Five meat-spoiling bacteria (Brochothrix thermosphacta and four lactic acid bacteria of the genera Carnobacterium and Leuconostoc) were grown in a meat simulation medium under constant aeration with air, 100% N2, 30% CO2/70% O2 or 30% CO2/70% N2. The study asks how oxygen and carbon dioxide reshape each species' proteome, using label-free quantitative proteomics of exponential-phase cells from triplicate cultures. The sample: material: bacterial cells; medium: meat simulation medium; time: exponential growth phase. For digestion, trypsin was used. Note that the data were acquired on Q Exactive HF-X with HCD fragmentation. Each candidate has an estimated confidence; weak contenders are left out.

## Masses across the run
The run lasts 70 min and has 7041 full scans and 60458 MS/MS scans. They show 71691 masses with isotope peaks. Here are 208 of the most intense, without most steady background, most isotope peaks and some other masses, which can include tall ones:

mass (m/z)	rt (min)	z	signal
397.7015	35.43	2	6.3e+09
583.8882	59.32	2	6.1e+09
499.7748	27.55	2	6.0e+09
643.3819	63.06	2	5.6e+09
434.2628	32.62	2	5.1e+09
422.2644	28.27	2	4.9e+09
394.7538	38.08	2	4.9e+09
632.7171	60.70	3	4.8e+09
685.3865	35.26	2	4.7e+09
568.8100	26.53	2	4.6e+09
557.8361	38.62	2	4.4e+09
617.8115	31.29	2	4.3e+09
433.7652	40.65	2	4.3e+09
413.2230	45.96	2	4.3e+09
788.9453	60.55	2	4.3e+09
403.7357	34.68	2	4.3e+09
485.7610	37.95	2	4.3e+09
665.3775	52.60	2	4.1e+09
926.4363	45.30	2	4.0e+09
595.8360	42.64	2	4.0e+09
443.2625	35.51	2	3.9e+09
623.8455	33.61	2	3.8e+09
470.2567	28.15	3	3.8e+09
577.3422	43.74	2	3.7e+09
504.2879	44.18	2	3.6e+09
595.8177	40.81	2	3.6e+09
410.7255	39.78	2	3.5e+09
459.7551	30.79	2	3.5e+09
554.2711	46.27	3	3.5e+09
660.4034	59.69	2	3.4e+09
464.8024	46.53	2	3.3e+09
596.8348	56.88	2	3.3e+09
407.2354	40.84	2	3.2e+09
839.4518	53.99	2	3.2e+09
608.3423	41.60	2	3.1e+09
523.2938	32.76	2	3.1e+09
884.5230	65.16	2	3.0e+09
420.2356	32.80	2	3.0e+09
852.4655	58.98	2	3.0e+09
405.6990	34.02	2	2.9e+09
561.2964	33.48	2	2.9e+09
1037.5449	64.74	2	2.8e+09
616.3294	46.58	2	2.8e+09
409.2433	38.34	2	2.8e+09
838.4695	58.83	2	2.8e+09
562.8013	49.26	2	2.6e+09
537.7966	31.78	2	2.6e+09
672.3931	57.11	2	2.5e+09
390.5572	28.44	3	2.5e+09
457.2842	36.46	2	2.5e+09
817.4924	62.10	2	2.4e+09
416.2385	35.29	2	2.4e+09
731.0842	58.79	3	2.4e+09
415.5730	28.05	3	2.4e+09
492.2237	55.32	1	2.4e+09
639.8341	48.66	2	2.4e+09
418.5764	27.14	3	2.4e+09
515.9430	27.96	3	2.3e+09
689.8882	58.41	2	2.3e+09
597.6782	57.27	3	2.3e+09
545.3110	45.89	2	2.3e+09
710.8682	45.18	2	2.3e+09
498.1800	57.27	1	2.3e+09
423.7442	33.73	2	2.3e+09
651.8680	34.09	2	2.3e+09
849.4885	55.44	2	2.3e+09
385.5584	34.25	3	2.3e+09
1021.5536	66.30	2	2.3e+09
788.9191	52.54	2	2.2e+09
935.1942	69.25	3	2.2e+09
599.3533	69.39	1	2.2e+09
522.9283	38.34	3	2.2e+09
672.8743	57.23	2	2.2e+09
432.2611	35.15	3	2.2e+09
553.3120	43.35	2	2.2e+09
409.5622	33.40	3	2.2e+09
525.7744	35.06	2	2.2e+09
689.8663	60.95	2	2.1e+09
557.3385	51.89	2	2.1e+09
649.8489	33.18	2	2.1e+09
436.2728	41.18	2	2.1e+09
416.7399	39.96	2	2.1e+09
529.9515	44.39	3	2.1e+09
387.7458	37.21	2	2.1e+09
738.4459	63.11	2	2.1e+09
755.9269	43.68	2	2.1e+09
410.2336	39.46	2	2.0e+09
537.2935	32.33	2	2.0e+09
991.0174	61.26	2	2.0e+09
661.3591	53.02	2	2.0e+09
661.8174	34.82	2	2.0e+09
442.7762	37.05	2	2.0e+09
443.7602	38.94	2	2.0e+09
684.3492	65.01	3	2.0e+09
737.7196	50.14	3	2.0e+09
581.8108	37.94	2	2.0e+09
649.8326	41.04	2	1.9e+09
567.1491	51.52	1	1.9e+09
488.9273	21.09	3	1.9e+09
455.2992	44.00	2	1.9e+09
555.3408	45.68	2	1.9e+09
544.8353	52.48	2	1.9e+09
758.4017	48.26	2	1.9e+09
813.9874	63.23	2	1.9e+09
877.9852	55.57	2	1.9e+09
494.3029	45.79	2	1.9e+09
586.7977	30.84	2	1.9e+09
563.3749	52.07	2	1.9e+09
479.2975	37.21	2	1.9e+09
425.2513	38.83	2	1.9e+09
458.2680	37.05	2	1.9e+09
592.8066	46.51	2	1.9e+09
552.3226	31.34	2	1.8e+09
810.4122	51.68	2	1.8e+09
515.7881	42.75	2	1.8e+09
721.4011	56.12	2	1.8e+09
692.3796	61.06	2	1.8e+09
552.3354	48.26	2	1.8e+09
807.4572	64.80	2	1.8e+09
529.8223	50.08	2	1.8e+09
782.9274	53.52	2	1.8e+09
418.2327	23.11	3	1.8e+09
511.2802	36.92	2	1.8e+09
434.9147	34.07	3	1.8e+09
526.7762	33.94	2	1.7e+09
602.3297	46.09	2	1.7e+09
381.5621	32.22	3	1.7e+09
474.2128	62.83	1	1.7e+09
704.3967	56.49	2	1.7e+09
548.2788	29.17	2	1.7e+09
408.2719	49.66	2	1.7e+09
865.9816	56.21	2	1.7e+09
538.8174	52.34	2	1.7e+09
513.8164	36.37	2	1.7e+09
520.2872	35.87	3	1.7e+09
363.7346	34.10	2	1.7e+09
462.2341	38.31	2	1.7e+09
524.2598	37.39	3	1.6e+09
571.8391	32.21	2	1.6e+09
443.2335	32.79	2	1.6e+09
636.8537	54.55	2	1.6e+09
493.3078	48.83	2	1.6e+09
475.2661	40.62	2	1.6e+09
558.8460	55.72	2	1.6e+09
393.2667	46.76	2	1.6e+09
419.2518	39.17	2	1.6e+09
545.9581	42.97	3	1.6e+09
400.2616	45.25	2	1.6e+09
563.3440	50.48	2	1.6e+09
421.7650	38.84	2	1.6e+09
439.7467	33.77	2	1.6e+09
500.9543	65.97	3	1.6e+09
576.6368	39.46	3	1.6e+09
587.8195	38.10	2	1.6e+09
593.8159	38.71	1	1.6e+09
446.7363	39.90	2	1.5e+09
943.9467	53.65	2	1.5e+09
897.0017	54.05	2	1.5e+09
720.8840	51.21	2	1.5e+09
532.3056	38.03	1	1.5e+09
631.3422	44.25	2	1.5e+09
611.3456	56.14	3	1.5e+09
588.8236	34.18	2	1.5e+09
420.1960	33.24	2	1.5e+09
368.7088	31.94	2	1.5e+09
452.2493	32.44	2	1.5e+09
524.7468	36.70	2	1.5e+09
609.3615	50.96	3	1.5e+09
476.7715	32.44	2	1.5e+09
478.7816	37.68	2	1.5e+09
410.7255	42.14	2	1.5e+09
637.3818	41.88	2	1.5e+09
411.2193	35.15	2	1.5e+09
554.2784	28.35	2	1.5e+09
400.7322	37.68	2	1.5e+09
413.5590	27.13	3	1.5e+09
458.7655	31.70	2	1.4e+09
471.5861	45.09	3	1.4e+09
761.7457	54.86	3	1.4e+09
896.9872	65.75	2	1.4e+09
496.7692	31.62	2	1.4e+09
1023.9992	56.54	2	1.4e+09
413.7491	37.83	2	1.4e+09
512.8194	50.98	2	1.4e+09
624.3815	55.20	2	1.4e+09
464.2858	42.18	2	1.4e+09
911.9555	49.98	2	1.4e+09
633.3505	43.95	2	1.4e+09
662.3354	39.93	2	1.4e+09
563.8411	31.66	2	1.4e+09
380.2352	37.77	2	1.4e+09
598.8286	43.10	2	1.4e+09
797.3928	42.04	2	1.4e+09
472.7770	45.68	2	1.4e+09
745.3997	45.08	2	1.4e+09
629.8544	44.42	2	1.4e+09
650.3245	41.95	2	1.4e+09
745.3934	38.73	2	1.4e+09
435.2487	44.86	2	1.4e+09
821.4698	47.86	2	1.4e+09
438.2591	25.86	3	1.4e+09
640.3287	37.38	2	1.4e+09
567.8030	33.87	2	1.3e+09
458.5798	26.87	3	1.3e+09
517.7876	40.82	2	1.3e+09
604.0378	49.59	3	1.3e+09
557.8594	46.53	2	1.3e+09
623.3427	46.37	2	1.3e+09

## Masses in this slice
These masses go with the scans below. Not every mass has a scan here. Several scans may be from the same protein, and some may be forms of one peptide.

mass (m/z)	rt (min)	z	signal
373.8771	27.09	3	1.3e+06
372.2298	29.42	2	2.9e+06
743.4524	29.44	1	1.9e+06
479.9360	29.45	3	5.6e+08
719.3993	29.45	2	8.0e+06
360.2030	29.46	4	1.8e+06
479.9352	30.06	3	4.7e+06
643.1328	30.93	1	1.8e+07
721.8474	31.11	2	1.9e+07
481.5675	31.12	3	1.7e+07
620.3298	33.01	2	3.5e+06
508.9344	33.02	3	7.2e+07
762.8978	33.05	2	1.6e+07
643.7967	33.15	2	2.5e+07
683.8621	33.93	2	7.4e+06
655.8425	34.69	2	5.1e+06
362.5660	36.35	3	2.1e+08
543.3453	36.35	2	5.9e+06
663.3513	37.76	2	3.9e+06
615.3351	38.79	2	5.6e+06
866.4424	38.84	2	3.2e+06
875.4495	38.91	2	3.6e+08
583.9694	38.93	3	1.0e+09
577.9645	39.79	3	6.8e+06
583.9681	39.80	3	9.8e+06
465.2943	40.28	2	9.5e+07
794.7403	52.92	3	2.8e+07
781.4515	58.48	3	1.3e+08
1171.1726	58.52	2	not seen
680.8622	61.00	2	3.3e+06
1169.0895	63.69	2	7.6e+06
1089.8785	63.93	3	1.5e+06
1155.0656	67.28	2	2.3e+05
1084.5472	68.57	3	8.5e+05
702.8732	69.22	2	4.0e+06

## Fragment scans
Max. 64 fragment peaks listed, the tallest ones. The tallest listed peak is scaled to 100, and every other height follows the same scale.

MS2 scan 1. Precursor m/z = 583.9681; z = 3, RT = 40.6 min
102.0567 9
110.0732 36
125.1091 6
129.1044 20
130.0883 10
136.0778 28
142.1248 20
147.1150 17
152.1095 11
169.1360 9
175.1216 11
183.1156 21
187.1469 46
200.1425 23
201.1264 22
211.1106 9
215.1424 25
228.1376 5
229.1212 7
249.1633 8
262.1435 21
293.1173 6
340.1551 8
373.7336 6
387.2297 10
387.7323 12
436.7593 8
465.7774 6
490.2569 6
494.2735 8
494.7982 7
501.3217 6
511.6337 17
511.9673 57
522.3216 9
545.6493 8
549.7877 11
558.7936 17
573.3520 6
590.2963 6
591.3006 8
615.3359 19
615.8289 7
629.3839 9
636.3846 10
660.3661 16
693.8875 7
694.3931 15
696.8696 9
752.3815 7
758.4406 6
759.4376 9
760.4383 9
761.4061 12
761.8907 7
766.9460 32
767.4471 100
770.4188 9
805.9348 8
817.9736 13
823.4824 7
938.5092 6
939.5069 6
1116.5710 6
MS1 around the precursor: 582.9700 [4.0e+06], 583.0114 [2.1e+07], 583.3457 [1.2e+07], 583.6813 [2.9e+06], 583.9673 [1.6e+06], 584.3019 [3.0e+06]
Interpretation: EVEYIEDDKQNVIR [very strong]
Matched peaks:
ion	m/z
a1	102.06
Y immonium	136.08
y1	175.12
a2	201.13
b2-H2O	211.11
b2	229.12
b3-H2O	340.16
y7^2	436.76
y8^2	494.27
y4	501.32
y9-H2O^2	549.79
y9^2	558.79
y10^2	615.34
y5	629.38
y11^2	696.87
y12-H2O^2	752.38
y9	1116.57

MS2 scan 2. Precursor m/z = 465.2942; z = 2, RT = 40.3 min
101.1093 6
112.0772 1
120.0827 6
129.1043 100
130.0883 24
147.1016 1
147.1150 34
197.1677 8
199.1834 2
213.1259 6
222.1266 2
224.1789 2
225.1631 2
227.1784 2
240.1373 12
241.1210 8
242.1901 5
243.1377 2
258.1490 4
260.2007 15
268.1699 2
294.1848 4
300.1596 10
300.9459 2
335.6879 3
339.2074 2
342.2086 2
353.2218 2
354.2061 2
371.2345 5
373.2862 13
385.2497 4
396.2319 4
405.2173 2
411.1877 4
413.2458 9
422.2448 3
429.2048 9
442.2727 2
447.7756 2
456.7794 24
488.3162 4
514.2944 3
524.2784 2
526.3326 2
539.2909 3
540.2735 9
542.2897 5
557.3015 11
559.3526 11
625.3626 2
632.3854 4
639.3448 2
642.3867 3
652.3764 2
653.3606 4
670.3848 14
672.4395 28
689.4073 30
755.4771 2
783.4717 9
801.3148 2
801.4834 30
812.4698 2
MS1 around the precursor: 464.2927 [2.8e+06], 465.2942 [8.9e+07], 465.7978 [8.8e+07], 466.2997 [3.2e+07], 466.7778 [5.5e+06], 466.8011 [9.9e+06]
Interpretation: KEIADILK [very strong]
Matched peaks:
ion	m/z
a1	101.11
y1-H2O	129.10
y1-NH3	130.09
y1	147.12
int(IL-CO)	199.18
b4-NH3^2	213.13
int(IL)	227.18
b2-H2O	240.14
b2-NH3	241.12
y2-H2O	242.19
int(EI)	243.14
b2	258.15
y2	260.20
int(IAD)	300.16
int(DIL)	342.21
b3-H2O	353.22
b3-NH3	354.21
b3	371.23
y3	373.29
int(IADI)	413.25
int(EIAD)	429.20
b4	442.27
precursor-NH3^2	456.78
y4	488.32
b5-H2O	539.29
b5-NH3	540.27
b5	557.30
y5	559.35
a6	642.39
b6-H2O	652.38
b6-NH3	653.36
b6	670.38
y6	672.44
a7	755.48
b7	783.47
y7	801.48

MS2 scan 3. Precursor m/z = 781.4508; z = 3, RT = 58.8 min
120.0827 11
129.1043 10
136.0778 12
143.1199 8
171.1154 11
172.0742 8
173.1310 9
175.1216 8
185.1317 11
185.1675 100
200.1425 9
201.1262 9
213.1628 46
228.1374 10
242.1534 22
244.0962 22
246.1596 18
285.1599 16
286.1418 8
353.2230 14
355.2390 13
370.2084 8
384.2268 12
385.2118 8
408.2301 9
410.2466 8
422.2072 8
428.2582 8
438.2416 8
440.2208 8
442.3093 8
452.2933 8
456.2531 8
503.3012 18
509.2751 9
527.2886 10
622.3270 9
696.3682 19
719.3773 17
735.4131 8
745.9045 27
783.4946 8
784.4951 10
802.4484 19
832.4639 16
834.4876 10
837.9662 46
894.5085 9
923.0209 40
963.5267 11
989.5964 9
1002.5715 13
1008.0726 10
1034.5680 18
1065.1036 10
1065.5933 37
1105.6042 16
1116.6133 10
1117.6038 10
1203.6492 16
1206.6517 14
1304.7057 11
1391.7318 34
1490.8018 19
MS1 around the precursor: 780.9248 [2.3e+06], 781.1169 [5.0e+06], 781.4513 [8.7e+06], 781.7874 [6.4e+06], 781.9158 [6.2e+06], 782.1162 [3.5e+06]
Interpretation: VLN(deam)GLGIAIVSTSNGLLTDKEAR [strong]; else VLNGLGIAIVSTSNGLLTDKEAR with an M+1 precursor [very weak]
Matched peaks (top candidate):
ion	m/z
int(GL-CO)	143.12
int(GL)	171.12
int(NG)	172.07
y1	175.12
int(IA)	185.13
a2	185.17
b2	213.16
int(GLG)	228.14
int(GIA)	242.15
y2	246.16
int(NGL)	285.16
int(LN(deam)G)	286.14
int(LGIA)	355.24
b4	385.21
y4	503.30
y13^2	696.37
y6	719.38
y14^2	745.90
y15^2	802.45
y7	832.46
y16^2	837.97
y17^2	894.51
y18^2	923.02
y9	1002.57
y20^2	1008.07
y21^2	1065.59
y10	1116.61
y11	1203.65
y12	1304.71
y13	1391.73
y14	1490.80

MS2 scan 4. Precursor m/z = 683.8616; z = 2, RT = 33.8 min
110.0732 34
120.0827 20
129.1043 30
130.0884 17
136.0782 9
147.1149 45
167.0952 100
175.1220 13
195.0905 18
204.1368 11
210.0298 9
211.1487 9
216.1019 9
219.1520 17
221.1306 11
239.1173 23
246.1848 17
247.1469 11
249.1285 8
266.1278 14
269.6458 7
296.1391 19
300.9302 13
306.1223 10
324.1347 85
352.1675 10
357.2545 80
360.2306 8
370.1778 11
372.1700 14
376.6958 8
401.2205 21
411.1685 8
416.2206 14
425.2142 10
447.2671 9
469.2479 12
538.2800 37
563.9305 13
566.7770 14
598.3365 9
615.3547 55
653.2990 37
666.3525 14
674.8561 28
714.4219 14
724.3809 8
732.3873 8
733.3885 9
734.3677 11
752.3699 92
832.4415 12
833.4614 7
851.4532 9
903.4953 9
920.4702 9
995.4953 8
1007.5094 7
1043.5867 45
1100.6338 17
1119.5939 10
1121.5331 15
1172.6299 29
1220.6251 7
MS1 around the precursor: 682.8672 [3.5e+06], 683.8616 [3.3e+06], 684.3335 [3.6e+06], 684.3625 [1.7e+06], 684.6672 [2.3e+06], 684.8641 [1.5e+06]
Interpretation: H(cam)ESLEVPASNVK [moderate]; else (cam)-HESLEVPASNVK [very weak]
Matched peaks (top candidate):
ion	m/z
H immonium	110.07
y1-H2O	129.10
y1-NH3	130.09
y1	147.11
a1	167.10
y2	246.18
a2	296.14
b2-H2O	306.12
b2	324.13
y3	360.23
int(PASN)	370.18
b3	411.17
b7^2	425.21
y4	447.27
int(PASNV)	469.25
y6	615.35
b5	653.30
precursor-H2O^2	674.86
y7	714.42
b6	752.37
y10	1043.59
b10	1121.53
y11	1172.63

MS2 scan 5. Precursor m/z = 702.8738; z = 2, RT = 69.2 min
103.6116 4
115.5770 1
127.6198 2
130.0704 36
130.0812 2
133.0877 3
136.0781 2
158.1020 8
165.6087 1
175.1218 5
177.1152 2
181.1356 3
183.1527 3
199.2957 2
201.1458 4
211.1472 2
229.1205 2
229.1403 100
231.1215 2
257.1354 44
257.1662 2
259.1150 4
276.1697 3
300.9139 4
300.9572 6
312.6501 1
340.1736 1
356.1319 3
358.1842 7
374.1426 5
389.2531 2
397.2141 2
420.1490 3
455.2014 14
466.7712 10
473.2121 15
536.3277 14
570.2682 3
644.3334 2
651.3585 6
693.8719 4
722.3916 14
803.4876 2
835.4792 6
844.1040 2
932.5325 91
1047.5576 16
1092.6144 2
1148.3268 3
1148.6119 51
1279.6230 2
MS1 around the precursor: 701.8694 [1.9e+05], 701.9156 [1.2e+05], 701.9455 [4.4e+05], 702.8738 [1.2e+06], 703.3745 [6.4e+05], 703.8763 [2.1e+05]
Interpretation: (+26)-VMTDPIADFLTR [strong]
Matched peaks:
ion	m/z
y1	175.12
int(PI-CO)	183.15
int(PI)	211.15
a2	229.14
b2	257.14
y2	276.17
b3-H2O	340.17
b3	358.18
y3	389.25
int(DPIA)	397.21
b4-H2O	455.20
y8^2	466.77
b4	473.21
y4	536.33
b5	570.27
y5	651.36
precursor-H2O^2	693.87
y6	722.39
y7	835.48
y8	932.53
y9	1047.56
y10	1148.61

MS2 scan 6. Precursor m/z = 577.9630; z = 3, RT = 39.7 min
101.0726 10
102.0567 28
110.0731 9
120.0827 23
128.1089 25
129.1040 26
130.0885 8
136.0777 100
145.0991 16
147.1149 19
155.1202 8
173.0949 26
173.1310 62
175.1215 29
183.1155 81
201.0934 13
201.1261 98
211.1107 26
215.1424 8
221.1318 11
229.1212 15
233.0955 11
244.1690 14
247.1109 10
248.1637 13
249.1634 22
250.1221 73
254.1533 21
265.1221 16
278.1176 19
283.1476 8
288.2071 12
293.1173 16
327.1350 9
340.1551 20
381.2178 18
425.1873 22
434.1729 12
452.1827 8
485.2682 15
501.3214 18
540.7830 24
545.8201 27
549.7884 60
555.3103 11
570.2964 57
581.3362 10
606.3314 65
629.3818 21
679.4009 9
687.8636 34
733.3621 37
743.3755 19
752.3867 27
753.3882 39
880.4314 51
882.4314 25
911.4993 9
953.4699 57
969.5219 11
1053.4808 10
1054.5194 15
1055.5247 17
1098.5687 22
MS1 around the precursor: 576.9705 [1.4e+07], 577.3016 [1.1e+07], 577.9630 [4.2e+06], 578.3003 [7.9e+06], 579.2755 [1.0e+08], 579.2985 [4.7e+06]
Interpretation: EVEYIED(-h2o)DKQNVIR [weak]; else EVEYIEDD(-h2o)KQNVIR [weak]
Matched peaks (top candidate):
ion	m/z
Q immonium	101.07
a1	102.06
Y immonium	136.08
y1	175.12
a2	201.13
b2-H2O	211.11
b2	229.12
y2	288.21
b3-H2O	340.16
y8^2	485.27
y4	501.32
y9-H2O^2	540.78
y9^2	549.79
y10^2	606.33
y5	629.38
y11^2	687.86
y12-H2O^2	743.38
y12^2	752.39
y8	969.52
y9	1098.57

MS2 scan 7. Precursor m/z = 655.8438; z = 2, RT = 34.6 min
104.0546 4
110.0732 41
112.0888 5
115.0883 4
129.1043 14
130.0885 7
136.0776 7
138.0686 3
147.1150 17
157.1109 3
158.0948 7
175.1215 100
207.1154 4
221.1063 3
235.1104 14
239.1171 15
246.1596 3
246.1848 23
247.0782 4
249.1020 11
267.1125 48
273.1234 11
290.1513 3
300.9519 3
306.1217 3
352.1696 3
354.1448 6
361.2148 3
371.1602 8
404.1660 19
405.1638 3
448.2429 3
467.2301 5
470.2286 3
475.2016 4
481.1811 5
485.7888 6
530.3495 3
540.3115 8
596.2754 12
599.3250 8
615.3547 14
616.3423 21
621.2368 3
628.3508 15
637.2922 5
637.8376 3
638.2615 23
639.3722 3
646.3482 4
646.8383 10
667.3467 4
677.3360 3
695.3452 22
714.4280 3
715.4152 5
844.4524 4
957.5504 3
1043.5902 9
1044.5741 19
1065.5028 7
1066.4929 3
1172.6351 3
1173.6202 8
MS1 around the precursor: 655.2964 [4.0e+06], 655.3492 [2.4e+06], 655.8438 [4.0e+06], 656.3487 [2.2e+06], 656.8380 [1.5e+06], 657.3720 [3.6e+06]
Interpretation: HESLEVPASN(deam)VK [very strong]
Matched peaks:
ion	m/z
H immonium	110.07
y1-H2O	129.10
y1-NH3	130.09
y1	147.12
a2	239.12
y2	246.18
b2-H2O	249.10
b2	267.11
b3	354.14
y3	361.21
int(PASN(deam))	371.16
y4	448.24
b4	467.23
int(PASN(deam)V)	470.23
b5	596.28
y6	616.34
precursor-H2O^2	646.84
a6	667.35
b6-H2O	677.34
b6	695.35
y7	715.42
y8	844.45
y9	957.55
y10	1044.57
b10	1065.50
y11	1173.62

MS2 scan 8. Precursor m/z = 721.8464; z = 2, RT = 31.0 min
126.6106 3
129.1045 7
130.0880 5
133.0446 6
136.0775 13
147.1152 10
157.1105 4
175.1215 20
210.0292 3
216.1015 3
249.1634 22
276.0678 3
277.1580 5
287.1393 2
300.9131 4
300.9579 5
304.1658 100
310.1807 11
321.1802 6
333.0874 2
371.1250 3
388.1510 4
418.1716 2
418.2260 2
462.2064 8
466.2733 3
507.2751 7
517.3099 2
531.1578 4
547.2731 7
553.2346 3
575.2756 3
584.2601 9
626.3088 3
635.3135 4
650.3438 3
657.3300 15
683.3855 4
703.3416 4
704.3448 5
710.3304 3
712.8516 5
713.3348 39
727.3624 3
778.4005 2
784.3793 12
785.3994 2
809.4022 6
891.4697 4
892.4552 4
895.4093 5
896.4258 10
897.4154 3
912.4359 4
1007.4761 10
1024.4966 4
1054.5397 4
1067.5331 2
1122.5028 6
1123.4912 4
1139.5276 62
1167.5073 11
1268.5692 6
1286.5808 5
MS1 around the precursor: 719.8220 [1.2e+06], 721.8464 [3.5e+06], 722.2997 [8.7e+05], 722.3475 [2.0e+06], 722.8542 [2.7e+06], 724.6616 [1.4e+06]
Interpretation: RFNEYVSQDER [strong]; else RNFEYVSQDER [very weak]
Matched peaks (top candidate):
ion	m/z
Y immonium	136.08
y1-H2O	157.11
y1	175.12
int(SQ)	216.10
y2-NH3	287.14
y2	304.17
b3	418.23
b4	547.27
b5	710.33
precursor-NH3^2	713.33
b6	809.40
b7	896.43
b8-NH3	1007.48
b8	1024.50
b9-NH3	1122.50
b9	1139.53
b10	1268.57
y10	1286.58

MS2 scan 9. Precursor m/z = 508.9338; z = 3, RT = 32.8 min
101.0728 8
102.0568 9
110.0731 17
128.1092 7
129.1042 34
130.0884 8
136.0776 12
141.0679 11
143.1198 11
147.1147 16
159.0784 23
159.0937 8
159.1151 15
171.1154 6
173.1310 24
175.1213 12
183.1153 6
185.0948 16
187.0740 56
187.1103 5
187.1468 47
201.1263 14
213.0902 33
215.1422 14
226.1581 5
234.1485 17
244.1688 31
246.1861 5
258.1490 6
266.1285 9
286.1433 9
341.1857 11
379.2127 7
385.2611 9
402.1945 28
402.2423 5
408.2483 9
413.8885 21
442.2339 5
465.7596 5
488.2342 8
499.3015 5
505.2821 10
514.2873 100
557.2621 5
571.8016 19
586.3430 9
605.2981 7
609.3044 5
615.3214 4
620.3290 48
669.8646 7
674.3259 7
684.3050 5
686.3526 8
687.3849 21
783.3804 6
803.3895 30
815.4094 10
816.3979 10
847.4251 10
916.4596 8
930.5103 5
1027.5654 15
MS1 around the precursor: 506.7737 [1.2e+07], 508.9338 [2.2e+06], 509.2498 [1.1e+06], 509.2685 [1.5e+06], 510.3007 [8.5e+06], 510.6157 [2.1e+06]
Interpretation: GEVPDPDKTSNPIR [very strong]
Matched peaks:
ion	m/z
E immonium	102.06
a2	159.08
y1	175.12
b2	187.07
a3	258.15
b3	286.14
int(PDK)	341.19
y3	385.26
y7^2	408.25
y11^3	413.89
int(PDKT)	442.23
y8^2	465.76
y4	499.30
y9-H2O^2	505.28
y9^2	514.29
y10^2	571.80
y5	586.34
y11^2	620.33
y12^2	669.86
y6	687.38
y8	930.51
y9	1027.57

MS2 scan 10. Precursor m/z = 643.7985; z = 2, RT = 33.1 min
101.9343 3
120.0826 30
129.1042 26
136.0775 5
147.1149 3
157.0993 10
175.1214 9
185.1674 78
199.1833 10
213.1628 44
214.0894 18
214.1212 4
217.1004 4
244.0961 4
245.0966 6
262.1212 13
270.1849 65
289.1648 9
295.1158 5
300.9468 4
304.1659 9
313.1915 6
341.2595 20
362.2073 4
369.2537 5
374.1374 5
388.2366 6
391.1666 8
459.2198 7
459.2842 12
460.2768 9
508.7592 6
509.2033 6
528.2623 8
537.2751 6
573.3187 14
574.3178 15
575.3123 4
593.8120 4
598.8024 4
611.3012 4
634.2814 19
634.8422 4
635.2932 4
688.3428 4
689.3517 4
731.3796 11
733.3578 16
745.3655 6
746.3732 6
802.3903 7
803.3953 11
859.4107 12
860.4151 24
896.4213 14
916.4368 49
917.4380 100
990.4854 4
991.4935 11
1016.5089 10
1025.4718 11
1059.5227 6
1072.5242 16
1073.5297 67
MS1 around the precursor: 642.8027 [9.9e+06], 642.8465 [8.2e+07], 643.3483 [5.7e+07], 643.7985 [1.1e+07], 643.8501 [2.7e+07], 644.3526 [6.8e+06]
Against scan 8, the neutral mass is about 156.10 Da lighter. Shared peaks include that scan's y1 and y2. Moved by the same mass: that scan's b4 to 391.17 (b3 here).
Interpretation: FNEYVSQDER [very strong]
Matched peaks:
ion	m/z
F immonium	120.08
Y immonium	136.08
y1	175.12
b2-NH3	245.10
b2	262.12
y2	304.17
b3-NH3	374.14
b3	391.17
y5	634.28
b5-H2O	635.29
y6	733.36
y7	896.42
y8	1025.47

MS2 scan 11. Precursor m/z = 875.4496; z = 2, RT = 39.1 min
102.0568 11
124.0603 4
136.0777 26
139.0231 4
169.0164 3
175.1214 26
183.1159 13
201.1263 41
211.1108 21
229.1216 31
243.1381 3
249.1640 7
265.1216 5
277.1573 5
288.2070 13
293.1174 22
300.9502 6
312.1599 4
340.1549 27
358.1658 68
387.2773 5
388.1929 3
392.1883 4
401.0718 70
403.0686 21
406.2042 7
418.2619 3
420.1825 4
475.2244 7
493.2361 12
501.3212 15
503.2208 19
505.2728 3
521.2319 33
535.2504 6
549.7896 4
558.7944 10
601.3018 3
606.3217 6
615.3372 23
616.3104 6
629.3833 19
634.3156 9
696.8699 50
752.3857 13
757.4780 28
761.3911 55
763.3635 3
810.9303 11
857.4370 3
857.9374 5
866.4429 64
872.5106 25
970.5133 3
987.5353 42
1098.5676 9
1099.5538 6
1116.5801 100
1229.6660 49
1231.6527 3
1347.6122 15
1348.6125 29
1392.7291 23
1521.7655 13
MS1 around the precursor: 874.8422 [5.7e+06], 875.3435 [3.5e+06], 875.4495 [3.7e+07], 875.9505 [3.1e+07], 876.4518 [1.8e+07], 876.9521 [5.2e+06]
Same neutral mass as scan 1, at another charge. Recurring here: that scan's b2, y1, y4, y5, y9, y9^2, y10^2 and y11^2.
Interpretation: EVEYIEDDKQNVIR [very strong]
Matched peaks:
ion	m/z
a1	102.06
Y immonium	136.08
y1	175.12
a2	201.13
b2-H2O	211.11
b2	229.12
int(IE)	243.14
int(YI-CO)	249.16
int(EY-CO)	265.12
int(YI)	277.16
y2	288.21
int(EY)	293.12
b3-H2O	340.15
b3	358.17
y3	387.28
int(EYI-H2O)	388.19
int(VEY)	392.19
int(EYI)	406.20
a4	493.24
y4	501.32
b4-H2O	503.22
int(VEYI)	505.27
b4	521.23
int(EYIE)	535.25
y9-H2O^2	549.79
y9^2	558.79
a5	606.32
y10^2	615.34
b5-H2O	616.31
y5	629.38
b5	634.32
y11^2	696.87
y12-H2O^2	752.39
y6	757.48
y12^2	761.39
b6	763.36
y13^2	810.93
precursor-H2O^2	866.44
y7	872.51
y8-NH3	970.51
y8	987.54
y9-H2O	1098.57
y9-NH3	1099.55
y9	1116.58
y10	1229.67
y11	1392.73
y12	1521.77

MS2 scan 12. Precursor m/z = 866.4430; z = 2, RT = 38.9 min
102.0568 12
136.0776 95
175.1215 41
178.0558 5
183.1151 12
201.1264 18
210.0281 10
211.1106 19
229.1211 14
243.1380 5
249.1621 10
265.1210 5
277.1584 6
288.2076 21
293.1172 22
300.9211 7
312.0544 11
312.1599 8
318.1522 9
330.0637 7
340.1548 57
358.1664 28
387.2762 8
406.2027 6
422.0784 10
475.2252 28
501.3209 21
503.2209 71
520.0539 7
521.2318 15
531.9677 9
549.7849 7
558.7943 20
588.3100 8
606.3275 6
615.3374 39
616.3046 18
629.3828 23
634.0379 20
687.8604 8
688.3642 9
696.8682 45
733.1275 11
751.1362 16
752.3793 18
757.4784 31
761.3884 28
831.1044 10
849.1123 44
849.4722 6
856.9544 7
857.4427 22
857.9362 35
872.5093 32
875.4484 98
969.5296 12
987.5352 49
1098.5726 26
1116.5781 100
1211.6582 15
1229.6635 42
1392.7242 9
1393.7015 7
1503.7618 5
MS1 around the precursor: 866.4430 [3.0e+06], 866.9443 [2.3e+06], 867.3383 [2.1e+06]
Against scan 1, the neutral mass is about 18.01 Da lighter. The peaks in common include that scan's b2, y1, y4, y5, y9, y9^2, y10^2 and y11^2.
Interpretation: EVE(-h2o)YIEDDKQNVIR [weak]; else EVEYIE(-h2o)DDKQNVIR [very weak]
Matched peaks (top candidate):
ion	m/z
a1	102.06
Y immonium	136.08
y1	175.12
a2	201.13
b2-H2O	211.11
b2	229.12
int(IE)	243.14
int(YI-CO)	249.16
int(YI)	277.16
y2	288.21
a3	312.16
b3	340.15
int(IED)	358.17
y3	387.28
int(YIE)	406.20
a4	475.23
y4	501.32
b4	503.22
int(YIED)	521.23
y9-H2O^2	549.78
y9^2	558.79
a5	588.31
y10-H2O^2	606.33
y10^2	615.34
b5	616.30
y5	629.38
y11-H2O^2	687.86
y11-H2O^2 isotope	688.36
y11^2	696.87
y12^2	752.38
y6	757.48
precursor-H2O^2	857.44
precursor-NH3^2	857.94
y7	872.51
y8-H2O	969.53
y8	987.54
y9-H2O	1098.57
y9	1116.58
y10-H2O	1211.66
y10	1229.66
y11	1392.72
y12	1503.76

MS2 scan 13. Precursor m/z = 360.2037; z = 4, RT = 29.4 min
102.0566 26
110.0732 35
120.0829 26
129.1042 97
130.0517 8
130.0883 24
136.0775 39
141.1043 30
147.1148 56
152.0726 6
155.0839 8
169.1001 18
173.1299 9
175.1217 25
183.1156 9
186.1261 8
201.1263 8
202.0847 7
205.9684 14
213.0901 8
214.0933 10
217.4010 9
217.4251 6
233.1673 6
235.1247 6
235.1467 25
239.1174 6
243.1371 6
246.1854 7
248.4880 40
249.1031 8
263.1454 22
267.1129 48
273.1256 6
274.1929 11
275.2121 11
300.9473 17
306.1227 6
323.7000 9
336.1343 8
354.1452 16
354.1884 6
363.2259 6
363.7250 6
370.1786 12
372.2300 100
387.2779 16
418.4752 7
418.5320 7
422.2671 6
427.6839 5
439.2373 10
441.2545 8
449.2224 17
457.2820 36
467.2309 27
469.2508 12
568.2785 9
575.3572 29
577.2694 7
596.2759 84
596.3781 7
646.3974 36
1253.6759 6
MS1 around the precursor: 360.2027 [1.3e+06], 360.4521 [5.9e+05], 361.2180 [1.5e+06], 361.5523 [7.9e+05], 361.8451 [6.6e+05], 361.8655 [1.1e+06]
Relative to scan 7, the neutral mass is about 127.11 Da heavier. Shared peaks include that scan's b2, b3, b4, b5 and y1. Shifted by that mass: scan 7's y4 to 575.36 (y5 here).
Interpretation: HESLEVPASNVKK [very strong]
Matched peaks:
ion	m/z
E immonium	102.06
H immonium	110.07
y1-H2O	129.10
y1-NH3	130.09
int(PA-CO)	141.10
y1	147.11
int(PA)	169.10
int(SL-CO)	173.13
int(SL-H2O)	183.12
int(SL)	201.13
int(SN)	202.08
a2	239.12
int(LE)	243.14
y7^3	248.49
b2-H2O	249.10
b2	267.11
int(ASN)	273.13
y2	275.21
y6^2	323.70
b3-H2O	336.13
b3	354.15
y7-H2O^2	363.23
int(PASN)	370.18
y7^2	372.23
a4	439.24
b4-H2O	449.22
b4	467.23
a5	568.28
y5	575.36
b5	596.28
y6	646.40

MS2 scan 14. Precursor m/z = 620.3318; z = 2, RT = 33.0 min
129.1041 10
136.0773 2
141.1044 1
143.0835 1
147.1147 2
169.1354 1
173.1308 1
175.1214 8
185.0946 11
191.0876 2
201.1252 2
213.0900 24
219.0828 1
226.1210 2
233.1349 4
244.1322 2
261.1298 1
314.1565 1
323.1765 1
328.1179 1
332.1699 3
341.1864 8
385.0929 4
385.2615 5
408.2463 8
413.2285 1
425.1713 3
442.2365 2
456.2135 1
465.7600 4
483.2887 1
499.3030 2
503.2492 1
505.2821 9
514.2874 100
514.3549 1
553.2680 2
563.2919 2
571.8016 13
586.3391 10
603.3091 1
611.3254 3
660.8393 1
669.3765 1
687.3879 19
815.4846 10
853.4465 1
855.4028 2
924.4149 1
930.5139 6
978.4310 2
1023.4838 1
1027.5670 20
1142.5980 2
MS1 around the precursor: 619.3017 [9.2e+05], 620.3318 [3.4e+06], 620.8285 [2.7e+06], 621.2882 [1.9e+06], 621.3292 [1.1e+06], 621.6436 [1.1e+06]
Against scan 9, the neutral mass is about 285.13 Da lighter. The two peak together, so the shorter may have broken off the longer in the ion source. Recurring here: that scan's y5, y6, y7^2, y8, y8^2, y9, y9^2 and y10^2.
Interpretation: PDPDKTSNPIR [very strong]
Matched peaks:
ion	m/z
y1	175.12
a2	185.09
b2	213.09
int(DK)	244.13
int(DPD)	328.12
int(PDK)	341.19
y3	385.26
y7^2	408.25
b4	425.17
int(PDKT)	442.24
int(DPDK)	456.21
y8^2	465.76
y4	499.30
y9-H2O^2	505.28
y9^2	514.29
b5	553.27
y10-NH3^2	563.29
y10^2	571.80
y5	586.34
precursor-H2O^2	611.33
y6-H2O	669.38
y6	687.39
y7	815.48
b8	855.40
y8	930.51
y9	1027.57
y10	1142.60

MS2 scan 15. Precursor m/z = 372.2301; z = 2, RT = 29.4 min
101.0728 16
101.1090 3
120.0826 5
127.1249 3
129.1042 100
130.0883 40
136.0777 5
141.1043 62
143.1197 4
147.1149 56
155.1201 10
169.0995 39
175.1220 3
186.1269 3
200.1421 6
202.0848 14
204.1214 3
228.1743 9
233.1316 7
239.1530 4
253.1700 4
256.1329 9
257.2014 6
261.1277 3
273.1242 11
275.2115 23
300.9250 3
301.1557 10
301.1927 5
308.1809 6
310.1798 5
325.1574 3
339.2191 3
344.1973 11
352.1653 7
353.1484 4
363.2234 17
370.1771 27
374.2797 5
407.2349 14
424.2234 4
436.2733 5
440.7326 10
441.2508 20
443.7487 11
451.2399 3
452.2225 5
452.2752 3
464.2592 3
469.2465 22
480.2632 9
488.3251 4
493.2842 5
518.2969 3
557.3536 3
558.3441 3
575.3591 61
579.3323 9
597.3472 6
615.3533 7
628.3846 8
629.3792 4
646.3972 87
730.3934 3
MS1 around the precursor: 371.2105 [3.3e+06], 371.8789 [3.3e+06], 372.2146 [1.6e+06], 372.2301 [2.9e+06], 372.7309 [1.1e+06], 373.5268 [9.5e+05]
Against scan 13, the neutral mass is about 694.34 Da lighter. Shared peaks include that scan's y1, y2, y5 and y6.
Interpretation: PASNVKK [very strong]
Matched peaks:
ion	m/z
K immonium	101.11
y1-H2O	129.10
y1-NH3	130.09
a2	141.10
y1	147.11
b2	169.10
int(SN)	202.08
int(VK)	228.17
b3	256.13
y2-H2O	257.20
int(ASN)	273.12
y2	275.21
int(SNV)	301.16
b4-H2O	352.17
b4-NH3	353.15
precursor-H2O^2	363.22
b4	370.18
y3	374.28
a5	441.25
b5-H2O	451.24
b5-NH3	452.22
b5	469.25
y4	488.33
y5-H2O	557.35
y5	575.36
b6-H2O	579.33
b6	597.35
y6-H2O	628.38
y6	646.40

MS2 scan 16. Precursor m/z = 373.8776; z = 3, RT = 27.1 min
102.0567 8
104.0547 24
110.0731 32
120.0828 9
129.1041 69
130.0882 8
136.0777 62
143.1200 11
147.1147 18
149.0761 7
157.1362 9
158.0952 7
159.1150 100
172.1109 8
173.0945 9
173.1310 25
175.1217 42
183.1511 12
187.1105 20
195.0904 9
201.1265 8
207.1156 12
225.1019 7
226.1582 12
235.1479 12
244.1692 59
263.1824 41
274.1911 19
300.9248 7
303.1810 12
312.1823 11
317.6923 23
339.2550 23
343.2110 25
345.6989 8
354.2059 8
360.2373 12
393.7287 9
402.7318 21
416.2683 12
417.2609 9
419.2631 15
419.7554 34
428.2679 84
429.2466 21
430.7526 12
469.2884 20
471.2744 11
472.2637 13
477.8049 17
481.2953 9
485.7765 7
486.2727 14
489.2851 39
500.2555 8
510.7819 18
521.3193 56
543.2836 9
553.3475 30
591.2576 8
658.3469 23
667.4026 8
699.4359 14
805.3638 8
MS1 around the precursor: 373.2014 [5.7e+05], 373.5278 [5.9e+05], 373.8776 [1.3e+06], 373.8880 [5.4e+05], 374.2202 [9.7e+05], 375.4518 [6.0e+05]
Interpretation: VYAKADEVPK [very strong]
Matched peaks:
ion	m/z
E immonium	102.06
y1-H2O	129.10
y1-NH3	130.09
Y immonium	136.08
y1	147.11
y2-H2O	226.16
a2	235.15
y2	244.17
y7^2	393.73
y8^2	429.25
y9^2	510.78
y6	658.35

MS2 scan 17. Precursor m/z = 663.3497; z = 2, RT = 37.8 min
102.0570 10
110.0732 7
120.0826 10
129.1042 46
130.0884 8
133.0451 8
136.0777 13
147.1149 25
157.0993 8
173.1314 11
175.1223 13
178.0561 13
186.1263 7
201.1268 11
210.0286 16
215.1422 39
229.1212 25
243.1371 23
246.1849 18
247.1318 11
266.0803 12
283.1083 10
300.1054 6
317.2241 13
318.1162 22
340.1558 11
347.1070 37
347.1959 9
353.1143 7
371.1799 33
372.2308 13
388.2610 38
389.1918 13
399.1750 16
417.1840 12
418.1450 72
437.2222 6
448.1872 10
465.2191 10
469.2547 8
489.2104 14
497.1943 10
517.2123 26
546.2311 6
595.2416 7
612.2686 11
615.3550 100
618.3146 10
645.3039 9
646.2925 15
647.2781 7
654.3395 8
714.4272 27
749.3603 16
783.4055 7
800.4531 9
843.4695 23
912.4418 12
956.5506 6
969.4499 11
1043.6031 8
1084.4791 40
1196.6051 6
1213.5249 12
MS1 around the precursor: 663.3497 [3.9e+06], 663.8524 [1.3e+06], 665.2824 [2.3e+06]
Interpretation: H(ox)ESLEVPASNVK [moderate]
Matched peaks:
ion	m/z
E immonium	102.06
H immonium	110.07
y1-H2O	129.10
y1-NH3	130.09
y1	147.11
y2	246.18
b2	283.11
b4-H2O	465.22
b5	612.27
y6	615.36
precursor-H2O^2	654.34
y7	714.43
y8	843.47
y9	956.55

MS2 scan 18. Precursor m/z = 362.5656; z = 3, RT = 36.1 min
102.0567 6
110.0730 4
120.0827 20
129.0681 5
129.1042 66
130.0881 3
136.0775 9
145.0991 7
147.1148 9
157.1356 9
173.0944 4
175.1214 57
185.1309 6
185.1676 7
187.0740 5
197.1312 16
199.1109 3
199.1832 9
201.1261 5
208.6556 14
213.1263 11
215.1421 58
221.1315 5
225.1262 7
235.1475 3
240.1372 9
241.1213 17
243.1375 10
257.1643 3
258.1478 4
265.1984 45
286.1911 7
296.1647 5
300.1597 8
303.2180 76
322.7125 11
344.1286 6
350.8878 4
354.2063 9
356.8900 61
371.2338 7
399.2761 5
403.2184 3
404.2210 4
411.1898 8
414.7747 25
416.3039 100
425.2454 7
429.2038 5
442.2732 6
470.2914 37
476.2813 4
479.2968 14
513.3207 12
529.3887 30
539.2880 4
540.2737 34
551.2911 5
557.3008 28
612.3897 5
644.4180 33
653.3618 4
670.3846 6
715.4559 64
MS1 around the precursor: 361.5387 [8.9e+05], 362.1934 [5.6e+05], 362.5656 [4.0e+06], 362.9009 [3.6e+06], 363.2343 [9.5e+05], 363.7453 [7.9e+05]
Relative to scan 2, this peptide measures about 156.10 Da heavier. Recurring here: scan 2's b2, b3, b4, b5 and b6. Moved by the same mass: scan 2's y1 to 303.22 (y2 here), y2 to 416.30 (y3 here), y3 to 529.39 (y4 here), y4 to 644.42 (y5 here), y5 to 715.46 (y6 here).
Interpretation: KEIADILKR [very strong]
Matched peaks:
ion	m/z
E immonium	102.06
int(IA-CO)	157.14
y1	175.12
int(IA)	185.13
int(AD)	187.07
y3^2	208.66
b4-NH3^2	213.13
int(EI-CO)	215.14
int(EI-H2O)	225.13
b2-H2O	240.14
b2-NH3	241.12
int(EI)	243.14
b2	258.15
y4^2	265.20
y2-NH3	286.19
int(IAD)	300.16
y2	303.22
y5^2	322.71
b3-NH3	354.21
precursor-NH3^3	356.89
b3	371.23
y3-NH3	399.28
y7^2	414.77
y3	416.30
b4-NH3	425.25
int(EIAD)	429.20
b4	442.27
y8-H2O^2	470.29
y8^2	479.30
y4	529.39
b5-H2O	539.29
b5-NH3	540.27
b5	557.30
y5	644.42
b6-NH3	653.36
b6	670.38
y6	715.46

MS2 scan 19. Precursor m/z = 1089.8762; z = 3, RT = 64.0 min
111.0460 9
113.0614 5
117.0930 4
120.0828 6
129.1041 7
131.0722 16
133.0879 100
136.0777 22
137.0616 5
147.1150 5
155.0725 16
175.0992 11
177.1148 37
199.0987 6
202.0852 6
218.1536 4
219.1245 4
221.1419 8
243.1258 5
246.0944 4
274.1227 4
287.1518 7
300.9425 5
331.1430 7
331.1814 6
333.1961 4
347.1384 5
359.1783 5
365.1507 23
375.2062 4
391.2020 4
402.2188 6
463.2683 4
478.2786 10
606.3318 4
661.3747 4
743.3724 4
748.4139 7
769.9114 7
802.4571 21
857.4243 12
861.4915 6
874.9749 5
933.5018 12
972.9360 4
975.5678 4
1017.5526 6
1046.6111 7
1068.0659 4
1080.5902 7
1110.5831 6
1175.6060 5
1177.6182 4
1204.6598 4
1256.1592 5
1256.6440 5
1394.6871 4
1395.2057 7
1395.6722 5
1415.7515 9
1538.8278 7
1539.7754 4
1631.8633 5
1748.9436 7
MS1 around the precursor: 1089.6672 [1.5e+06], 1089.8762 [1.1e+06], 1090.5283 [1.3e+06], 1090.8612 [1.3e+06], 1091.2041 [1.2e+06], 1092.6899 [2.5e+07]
Interpretation: NSYINYYEWALSM(ox)AKPGAMIVADNTLWK with an M+2 precursor [weak]; else NSYIN(deam)YYEWALSM(ox)AKPGAMIVADNTLWK with an M+1 precursor [very weak]; else NSYINYYEW(ox)ALSMAKPGAMIVADNTLWK with an M+2 precursor [very weak]
Matched peaks (top candidate):
ion	m/z
y1-H2O	129.10
Y immonium	136.08
y1	147.12
b2	202.09
y2	333.20
b3-H2O	347.14
b3	365.15
y5	661.37
y24^2	1394.69
y13	1415.75

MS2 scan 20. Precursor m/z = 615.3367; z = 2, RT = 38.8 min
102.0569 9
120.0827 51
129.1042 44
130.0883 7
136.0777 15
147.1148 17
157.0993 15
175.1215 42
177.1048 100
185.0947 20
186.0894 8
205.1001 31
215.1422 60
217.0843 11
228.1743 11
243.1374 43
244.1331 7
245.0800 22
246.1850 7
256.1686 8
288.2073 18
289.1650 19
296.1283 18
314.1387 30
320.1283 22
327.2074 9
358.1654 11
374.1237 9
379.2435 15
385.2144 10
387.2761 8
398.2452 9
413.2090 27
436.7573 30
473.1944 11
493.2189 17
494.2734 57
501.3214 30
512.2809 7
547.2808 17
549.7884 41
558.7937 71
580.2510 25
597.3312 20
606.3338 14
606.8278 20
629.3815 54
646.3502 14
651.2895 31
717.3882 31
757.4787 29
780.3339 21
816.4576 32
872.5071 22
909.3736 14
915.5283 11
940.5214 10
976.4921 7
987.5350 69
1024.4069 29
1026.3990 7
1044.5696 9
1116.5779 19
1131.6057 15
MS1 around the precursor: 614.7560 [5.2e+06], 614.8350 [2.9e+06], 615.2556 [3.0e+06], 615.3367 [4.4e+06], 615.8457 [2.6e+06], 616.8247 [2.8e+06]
Compared with scan 1, this peptide measures about 520.22 Da lighter. The peaks in common include scan 1's y1, y4, y5, y7^2, y8^2, y9 and y9^2.
Interpretation: IEDDKQNVIR [very strong]
Matched peaks:
ion	m/z
E immonium	102.06
y1	175.12
a2	215.14
int(ED-CO)	217.08
b2	243.14
int(DK)	244.13
int(ED)	245.08
y2	288.21
int(NVI)	327.21
b3	358.17
y6^2	379.24
y3	387.28
y7^2	436.76
b4	473.19
y8^2	494.27
y4	501.32
y9-H2O^2	549.79
y9^2	558.79
precursor-H2O^2	606.33
precursor-NH3^2	606.83
y5	629.38
y6	757.48
y7	872.51
y8	987.54
y9	1116.58

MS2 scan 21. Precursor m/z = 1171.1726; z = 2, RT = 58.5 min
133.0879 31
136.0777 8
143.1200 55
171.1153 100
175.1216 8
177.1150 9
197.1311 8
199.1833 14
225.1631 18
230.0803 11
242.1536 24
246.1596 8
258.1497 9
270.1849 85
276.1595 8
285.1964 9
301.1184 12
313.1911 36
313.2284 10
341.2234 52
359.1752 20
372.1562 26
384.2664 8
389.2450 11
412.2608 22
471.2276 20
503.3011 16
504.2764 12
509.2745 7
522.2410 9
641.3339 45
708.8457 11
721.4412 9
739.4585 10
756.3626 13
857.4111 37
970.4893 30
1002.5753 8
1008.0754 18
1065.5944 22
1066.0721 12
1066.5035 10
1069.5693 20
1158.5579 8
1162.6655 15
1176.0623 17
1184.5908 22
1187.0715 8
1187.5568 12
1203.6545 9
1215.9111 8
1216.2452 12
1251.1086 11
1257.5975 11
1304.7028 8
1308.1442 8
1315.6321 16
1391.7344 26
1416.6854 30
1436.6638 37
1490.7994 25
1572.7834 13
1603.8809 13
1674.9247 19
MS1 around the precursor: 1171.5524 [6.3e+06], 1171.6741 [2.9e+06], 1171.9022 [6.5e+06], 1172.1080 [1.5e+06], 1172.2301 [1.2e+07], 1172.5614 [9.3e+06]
Relative to scan 3, this peptide measures about 1.00 Da lighter. Recurring here: that scan's y2, y4, y9, y11, y12, y13, y14 and y20^2.
Interpretation: VLNGLGIAIVSTSNGLLTDKEAR [strong]
Matched peaks:
ion	m/z
y1	175.12
y2	246.16
y4	503.30
b8-NH3	721.44
y9	1002.58
y20^2	1008.08
precursor-NH3^2	1162.67
y11	1203.65
y12	1304.70
y13	1391.73
y14	1490.80
y15	1603.88
y16	1674.92
Probably co-isolated: AVVAANDPFNYGYLDNSEGVTMDVITDHDIEK [z=3] - b2 171.12, b3 270.18, y2 276.16, b4 341.22, y3 389.25, b5 412.26, y4 504.28, b7 641.33, y6 756.36, y7 857.41, y9 1069.57, y10 1184.59, y11 1315.63, y12 1416.69, y14 1572.78

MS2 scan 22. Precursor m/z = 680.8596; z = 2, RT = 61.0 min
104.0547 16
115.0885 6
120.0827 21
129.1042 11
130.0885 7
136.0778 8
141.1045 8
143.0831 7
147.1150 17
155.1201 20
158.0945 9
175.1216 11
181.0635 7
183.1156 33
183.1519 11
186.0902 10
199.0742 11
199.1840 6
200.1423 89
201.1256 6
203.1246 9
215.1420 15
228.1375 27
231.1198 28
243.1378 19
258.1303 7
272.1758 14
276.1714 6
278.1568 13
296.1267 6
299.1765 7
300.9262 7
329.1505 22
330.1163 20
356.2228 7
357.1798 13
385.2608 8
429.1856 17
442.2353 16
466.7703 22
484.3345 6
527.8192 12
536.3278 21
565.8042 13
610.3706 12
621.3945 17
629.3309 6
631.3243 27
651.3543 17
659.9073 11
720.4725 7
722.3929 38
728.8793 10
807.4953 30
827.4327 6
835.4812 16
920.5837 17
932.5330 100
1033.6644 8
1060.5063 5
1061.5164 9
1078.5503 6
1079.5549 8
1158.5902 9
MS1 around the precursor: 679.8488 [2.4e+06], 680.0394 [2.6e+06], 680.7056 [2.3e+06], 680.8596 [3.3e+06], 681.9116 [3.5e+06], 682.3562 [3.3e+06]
Relative to scan 5, the neutral mass is about 44.03 Da lighter. The peaks in common include scan 5's y1, y2, y4, y5, y6, y7, y8 and y8^2. Shifted by that mass: scan 5's b4 to 429.19.
Interpretation: VMTD(-h2o)PIADFLTR [weak]; else VMT(-h2o)DPIADFLTR [weak]
Matched peaks (top candidate):
ion	m/z
M immonium	104.05
F immonium	120.08
y1-NH3	158.09
y1	175.12
a2	203.12
b2	231.12
y2	276.17
int(TD(-h2o)P)	296.13
int(MTD(-h2o))	330.12
b4	429.19
y8^2	466.77
y4	536.33
y10^2	565.80
y11^2	631.32
y5	651.35
y6	722.39
y7	835.48
y8	932.53

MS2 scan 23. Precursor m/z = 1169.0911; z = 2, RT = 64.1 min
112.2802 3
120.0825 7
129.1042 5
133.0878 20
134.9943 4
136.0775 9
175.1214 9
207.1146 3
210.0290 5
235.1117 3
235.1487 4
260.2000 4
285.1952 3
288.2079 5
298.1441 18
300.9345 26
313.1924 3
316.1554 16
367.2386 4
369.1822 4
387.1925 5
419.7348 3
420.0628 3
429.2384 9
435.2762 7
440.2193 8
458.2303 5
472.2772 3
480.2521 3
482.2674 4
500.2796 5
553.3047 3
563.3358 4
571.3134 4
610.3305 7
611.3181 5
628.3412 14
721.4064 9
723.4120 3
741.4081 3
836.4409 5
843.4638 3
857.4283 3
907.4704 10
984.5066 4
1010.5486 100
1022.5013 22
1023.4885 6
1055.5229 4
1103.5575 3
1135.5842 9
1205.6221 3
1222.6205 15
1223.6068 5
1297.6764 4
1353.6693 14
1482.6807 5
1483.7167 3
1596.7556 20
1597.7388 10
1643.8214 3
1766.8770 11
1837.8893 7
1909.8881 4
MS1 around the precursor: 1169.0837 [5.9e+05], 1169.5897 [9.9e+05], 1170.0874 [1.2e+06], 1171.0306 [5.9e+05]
Interpretation: DSIIAAGINEMSIDADSAQFLR [very strong]
Matched peaks:
ion	m/z
F immonium	120.08
y1	175.12
y2	288.21
b3-H2O	298.14
int(IAAG)	313.19
b3	316.16
int(SIDA)	387.19
b4	429.24
y3	435.28
b5-H2O	482.27
b5	500.28
b6-H2O	553.30
y4	563.34
b6	571.31
b7-H2O	610.33
b7	628.34
y6	721.41
b8-H2O	723.41
b8	741.41
y7	836.44
y8	907.47
b10	984.51
y9	1022.50
y10	1135.58
y11	1222.62
b13-H2O	1297.68
y12	1353.67
y13	1482.68
b15-H2O	1483.72
y14	1596.76
y16	1766.88
y17	1837.89

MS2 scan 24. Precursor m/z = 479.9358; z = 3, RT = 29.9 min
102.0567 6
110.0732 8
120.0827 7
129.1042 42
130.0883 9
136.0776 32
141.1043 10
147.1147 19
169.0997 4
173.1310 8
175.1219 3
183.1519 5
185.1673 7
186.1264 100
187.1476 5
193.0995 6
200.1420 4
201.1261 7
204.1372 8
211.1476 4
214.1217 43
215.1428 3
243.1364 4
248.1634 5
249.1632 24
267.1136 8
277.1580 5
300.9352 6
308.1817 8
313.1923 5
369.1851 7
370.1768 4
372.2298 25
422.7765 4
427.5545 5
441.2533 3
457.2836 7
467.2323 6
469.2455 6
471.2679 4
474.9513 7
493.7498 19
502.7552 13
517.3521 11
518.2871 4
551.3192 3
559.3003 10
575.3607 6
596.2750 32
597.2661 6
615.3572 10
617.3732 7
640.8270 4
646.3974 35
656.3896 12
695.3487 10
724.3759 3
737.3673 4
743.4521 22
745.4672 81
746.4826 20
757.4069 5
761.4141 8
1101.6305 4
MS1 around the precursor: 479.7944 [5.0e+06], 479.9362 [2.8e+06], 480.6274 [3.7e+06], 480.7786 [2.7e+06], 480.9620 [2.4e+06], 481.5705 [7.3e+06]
The same neutral mass as scan 13, at another charge. Recurring here: scan 13's b2, b4, b5, y1, y5, y6 and y7^2.
Interpretation: HESLEVPASNVKK [very strong]
Matched peaks:
ion	m/z
E immonium	102.06
H immonium	110.07
y1-H2O	129.10
y1-NH3	130.09
y1	147.11
b2	267.11
int(PASN)	370.18
y7^2	372.23
b4	467.23
int(PASNV)	469.25
y5	575.36
b5	596.28
y6	646.40
b6	695.35
y7	743.45

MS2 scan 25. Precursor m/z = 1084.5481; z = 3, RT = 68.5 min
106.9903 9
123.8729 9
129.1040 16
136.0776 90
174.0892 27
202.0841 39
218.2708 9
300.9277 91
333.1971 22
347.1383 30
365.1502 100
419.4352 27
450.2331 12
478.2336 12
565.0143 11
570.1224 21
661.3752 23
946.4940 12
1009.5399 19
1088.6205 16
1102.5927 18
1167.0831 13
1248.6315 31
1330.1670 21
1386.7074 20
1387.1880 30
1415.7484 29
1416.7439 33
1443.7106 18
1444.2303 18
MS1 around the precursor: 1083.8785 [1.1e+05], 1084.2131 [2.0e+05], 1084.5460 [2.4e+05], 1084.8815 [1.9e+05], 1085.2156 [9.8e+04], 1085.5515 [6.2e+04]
Interpretation: NSYINYYEWALSMAKPGAMIVADN(deam)TLWK with an M+1 precursor [moderate]; else NSYINYYEWALSMAKPGAMIVADNTLWK with an M+2 precursor [very weak]
Matched peaks (top candidate):
ion	m/z
y1-H2O	129.10
Y immonium	136.08
a2	174.09
b2	202.08
y2	333.20
b3-H2O	347.14
b3	365.15
b4	478.23
y19^2	1009.54
y20^2	1102.59
y21^2	1167.08
y22^2	1248.63
y23^2	1330.17
y24^2	1387.19
y13	1416.74
y25^2	1443.71

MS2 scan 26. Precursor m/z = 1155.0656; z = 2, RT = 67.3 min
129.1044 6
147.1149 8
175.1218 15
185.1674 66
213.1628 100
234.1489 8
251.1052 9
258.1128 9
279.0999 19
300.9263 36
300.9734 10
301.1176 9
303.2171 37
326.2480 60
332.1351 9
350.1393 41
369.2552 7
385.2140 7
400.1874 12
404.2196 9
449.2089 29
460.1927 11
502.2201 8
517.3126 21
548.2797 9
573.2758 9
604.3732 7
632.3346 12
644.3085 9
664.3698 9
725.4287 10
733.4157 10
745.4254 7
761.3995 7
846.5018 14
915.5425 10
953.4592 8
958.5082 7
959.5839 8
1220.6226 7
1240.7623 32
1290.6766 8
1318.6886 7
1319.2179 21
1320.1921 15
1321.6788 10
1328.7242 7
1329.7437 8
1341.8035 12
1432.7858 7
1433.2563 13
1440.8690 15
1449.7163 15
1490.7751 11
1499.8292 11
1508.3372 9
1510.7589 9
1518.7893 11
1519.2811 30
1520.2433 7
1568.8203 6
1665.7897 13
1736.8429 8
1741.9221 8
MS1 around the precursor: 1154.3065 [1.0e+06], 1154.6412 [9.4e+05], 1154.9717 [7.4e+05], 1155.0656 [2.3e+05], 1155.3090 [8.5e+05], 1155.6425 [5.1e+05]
Interpretation: AMEQLASEGATFDFFFIDAAK [strong]
Matched peaks:
ion	m/z
y1-H2O	129.10
y1	147.11
b3	332.14
y4	404.22
b4	460.19
y5	517.31
b5	573.28
b6	644.31
y6	664.37
y8	958.51
y10	1220.62
y11	1321.68
y13	1449.72
y15	1665.79
y16	1736.84

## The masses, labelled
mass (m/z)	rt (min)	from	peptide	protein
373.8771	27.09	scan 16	VYAKADEVPK	rpsH
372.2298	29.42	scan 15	PASNVKK	rpsH
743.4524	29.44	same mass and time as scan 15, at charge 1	PASNVKK	rpsH
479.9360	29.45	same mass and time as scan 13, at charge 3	HESLEVPASNVKK	rpsH
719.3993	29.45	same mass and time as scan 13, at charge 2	HESLEVPASNVKK	rpsH
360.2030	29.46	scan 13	HESLEVPASNVKK	rpsH
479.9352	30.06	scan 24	HESLEVPASNVKK	rpsH
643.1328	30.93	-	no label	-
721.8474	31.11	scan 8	RFNEYVSQDER	Methyltransferase (A0A291KD83)
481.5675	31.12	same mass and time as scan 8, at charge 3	RFNEYVSQDER	Methyltransferase (A0A291KD83)
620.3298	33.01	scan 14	PDPDKTSNPIR	Methyltransferase (A0A291KD83)
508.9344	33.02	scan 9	GEVPDPDKTSNPIR	Methyltransferase (A0A291KD83)
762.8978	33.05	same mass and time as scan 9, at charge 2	GEVPDPDKTSNPIR	Methyltransferase (A0A291KD83)
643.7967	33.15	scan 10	FNEYVSQDER	Methyltransferase (A0A291KD83)
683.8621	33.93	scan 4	H(cam)ESLEVPASNVK (site uncertain)	rpsH
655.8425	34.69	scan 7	HESLEVPASN(deam)VK	rpsH
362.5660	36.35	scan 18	KEIADILKR	rpsH
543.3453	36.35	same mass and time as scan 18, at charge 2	KEIADILKR	rpsH
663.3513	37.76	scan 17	H(ox)ESLEVPASNVK (uncertain)	rpsH, if the peptide is right
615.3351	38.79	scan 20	IEDDKQNVIR	rpsH
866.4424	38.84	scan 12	EVE(-h2o)YIEDDKQNVIR (uncertain)	rpsH, if the peptide is right
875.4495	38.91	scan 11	EVEYIEDDKQNVIR	rpsH
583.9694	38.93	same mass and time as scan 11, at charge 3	EVEYIEDDKQNVIR	rpsH
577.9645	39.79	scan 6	EVEYIED(-h2o)DKQNVIR (site uncertain)	rpsH
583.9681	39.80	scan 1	EVEYIEDDKQNVIR	rpsH
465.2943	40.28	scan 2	KEIADILK	rpsH
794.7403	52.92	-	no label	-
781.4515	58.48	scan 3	VLN(deam)GLGIAIVSTSNGLLTDKEAR	rpsH
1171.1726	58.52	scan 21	VLNGLGIAIVSTSNGLLTDKEAR	rpsH
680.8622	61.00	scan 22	VMTD(-h2o)PIADFLTR (site uncertain)	rpsH
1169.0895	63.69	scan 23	DSIIAAGINEMSIDADSAQFLR	Methyltransferase (A0A291KD83)
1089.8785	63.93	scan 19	NSYINYYEWALSM(ox)AKPGAMIVADNTLWK with an M+2 precursor (modification uncertain)	Methyltransferase (A0A291KD83)
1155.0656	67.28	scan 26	AMEQLASEGATFDFFFIDAAK	Methyltransferase (A0A291KD83)
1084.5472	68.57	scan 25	NSYINYYEWALSMAKPGAMIVADN(deam)TLWK with an M+1 precursor (uncertain)	Methyltransferase (A0A291KD83)
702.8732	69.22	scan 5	(+26)-VMTDPIADFLTR	rpsH

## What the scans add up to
- Scans 1, 2, 3, 4, 5, 6, 7, 11, 13, 15, 16, 18, 20, 21, 22 and 24: 10 peptides of Small ribosomal subunit protein uS8 (rpsH, A0A1D2LJB2). These scans cover residues 2-13, 22-42, 48-61 and 87-119 of its 132 residues. Scans 12 and 17 may belong here too.
- Scans 8, 9, 10, 14, 19, 23, 25 and 26: 7 peptides of Methyltransferase (CNY62_01220, A0A291KD83). These scans cover residues 30-51, 122-184 and 188-198 of its 216 residues.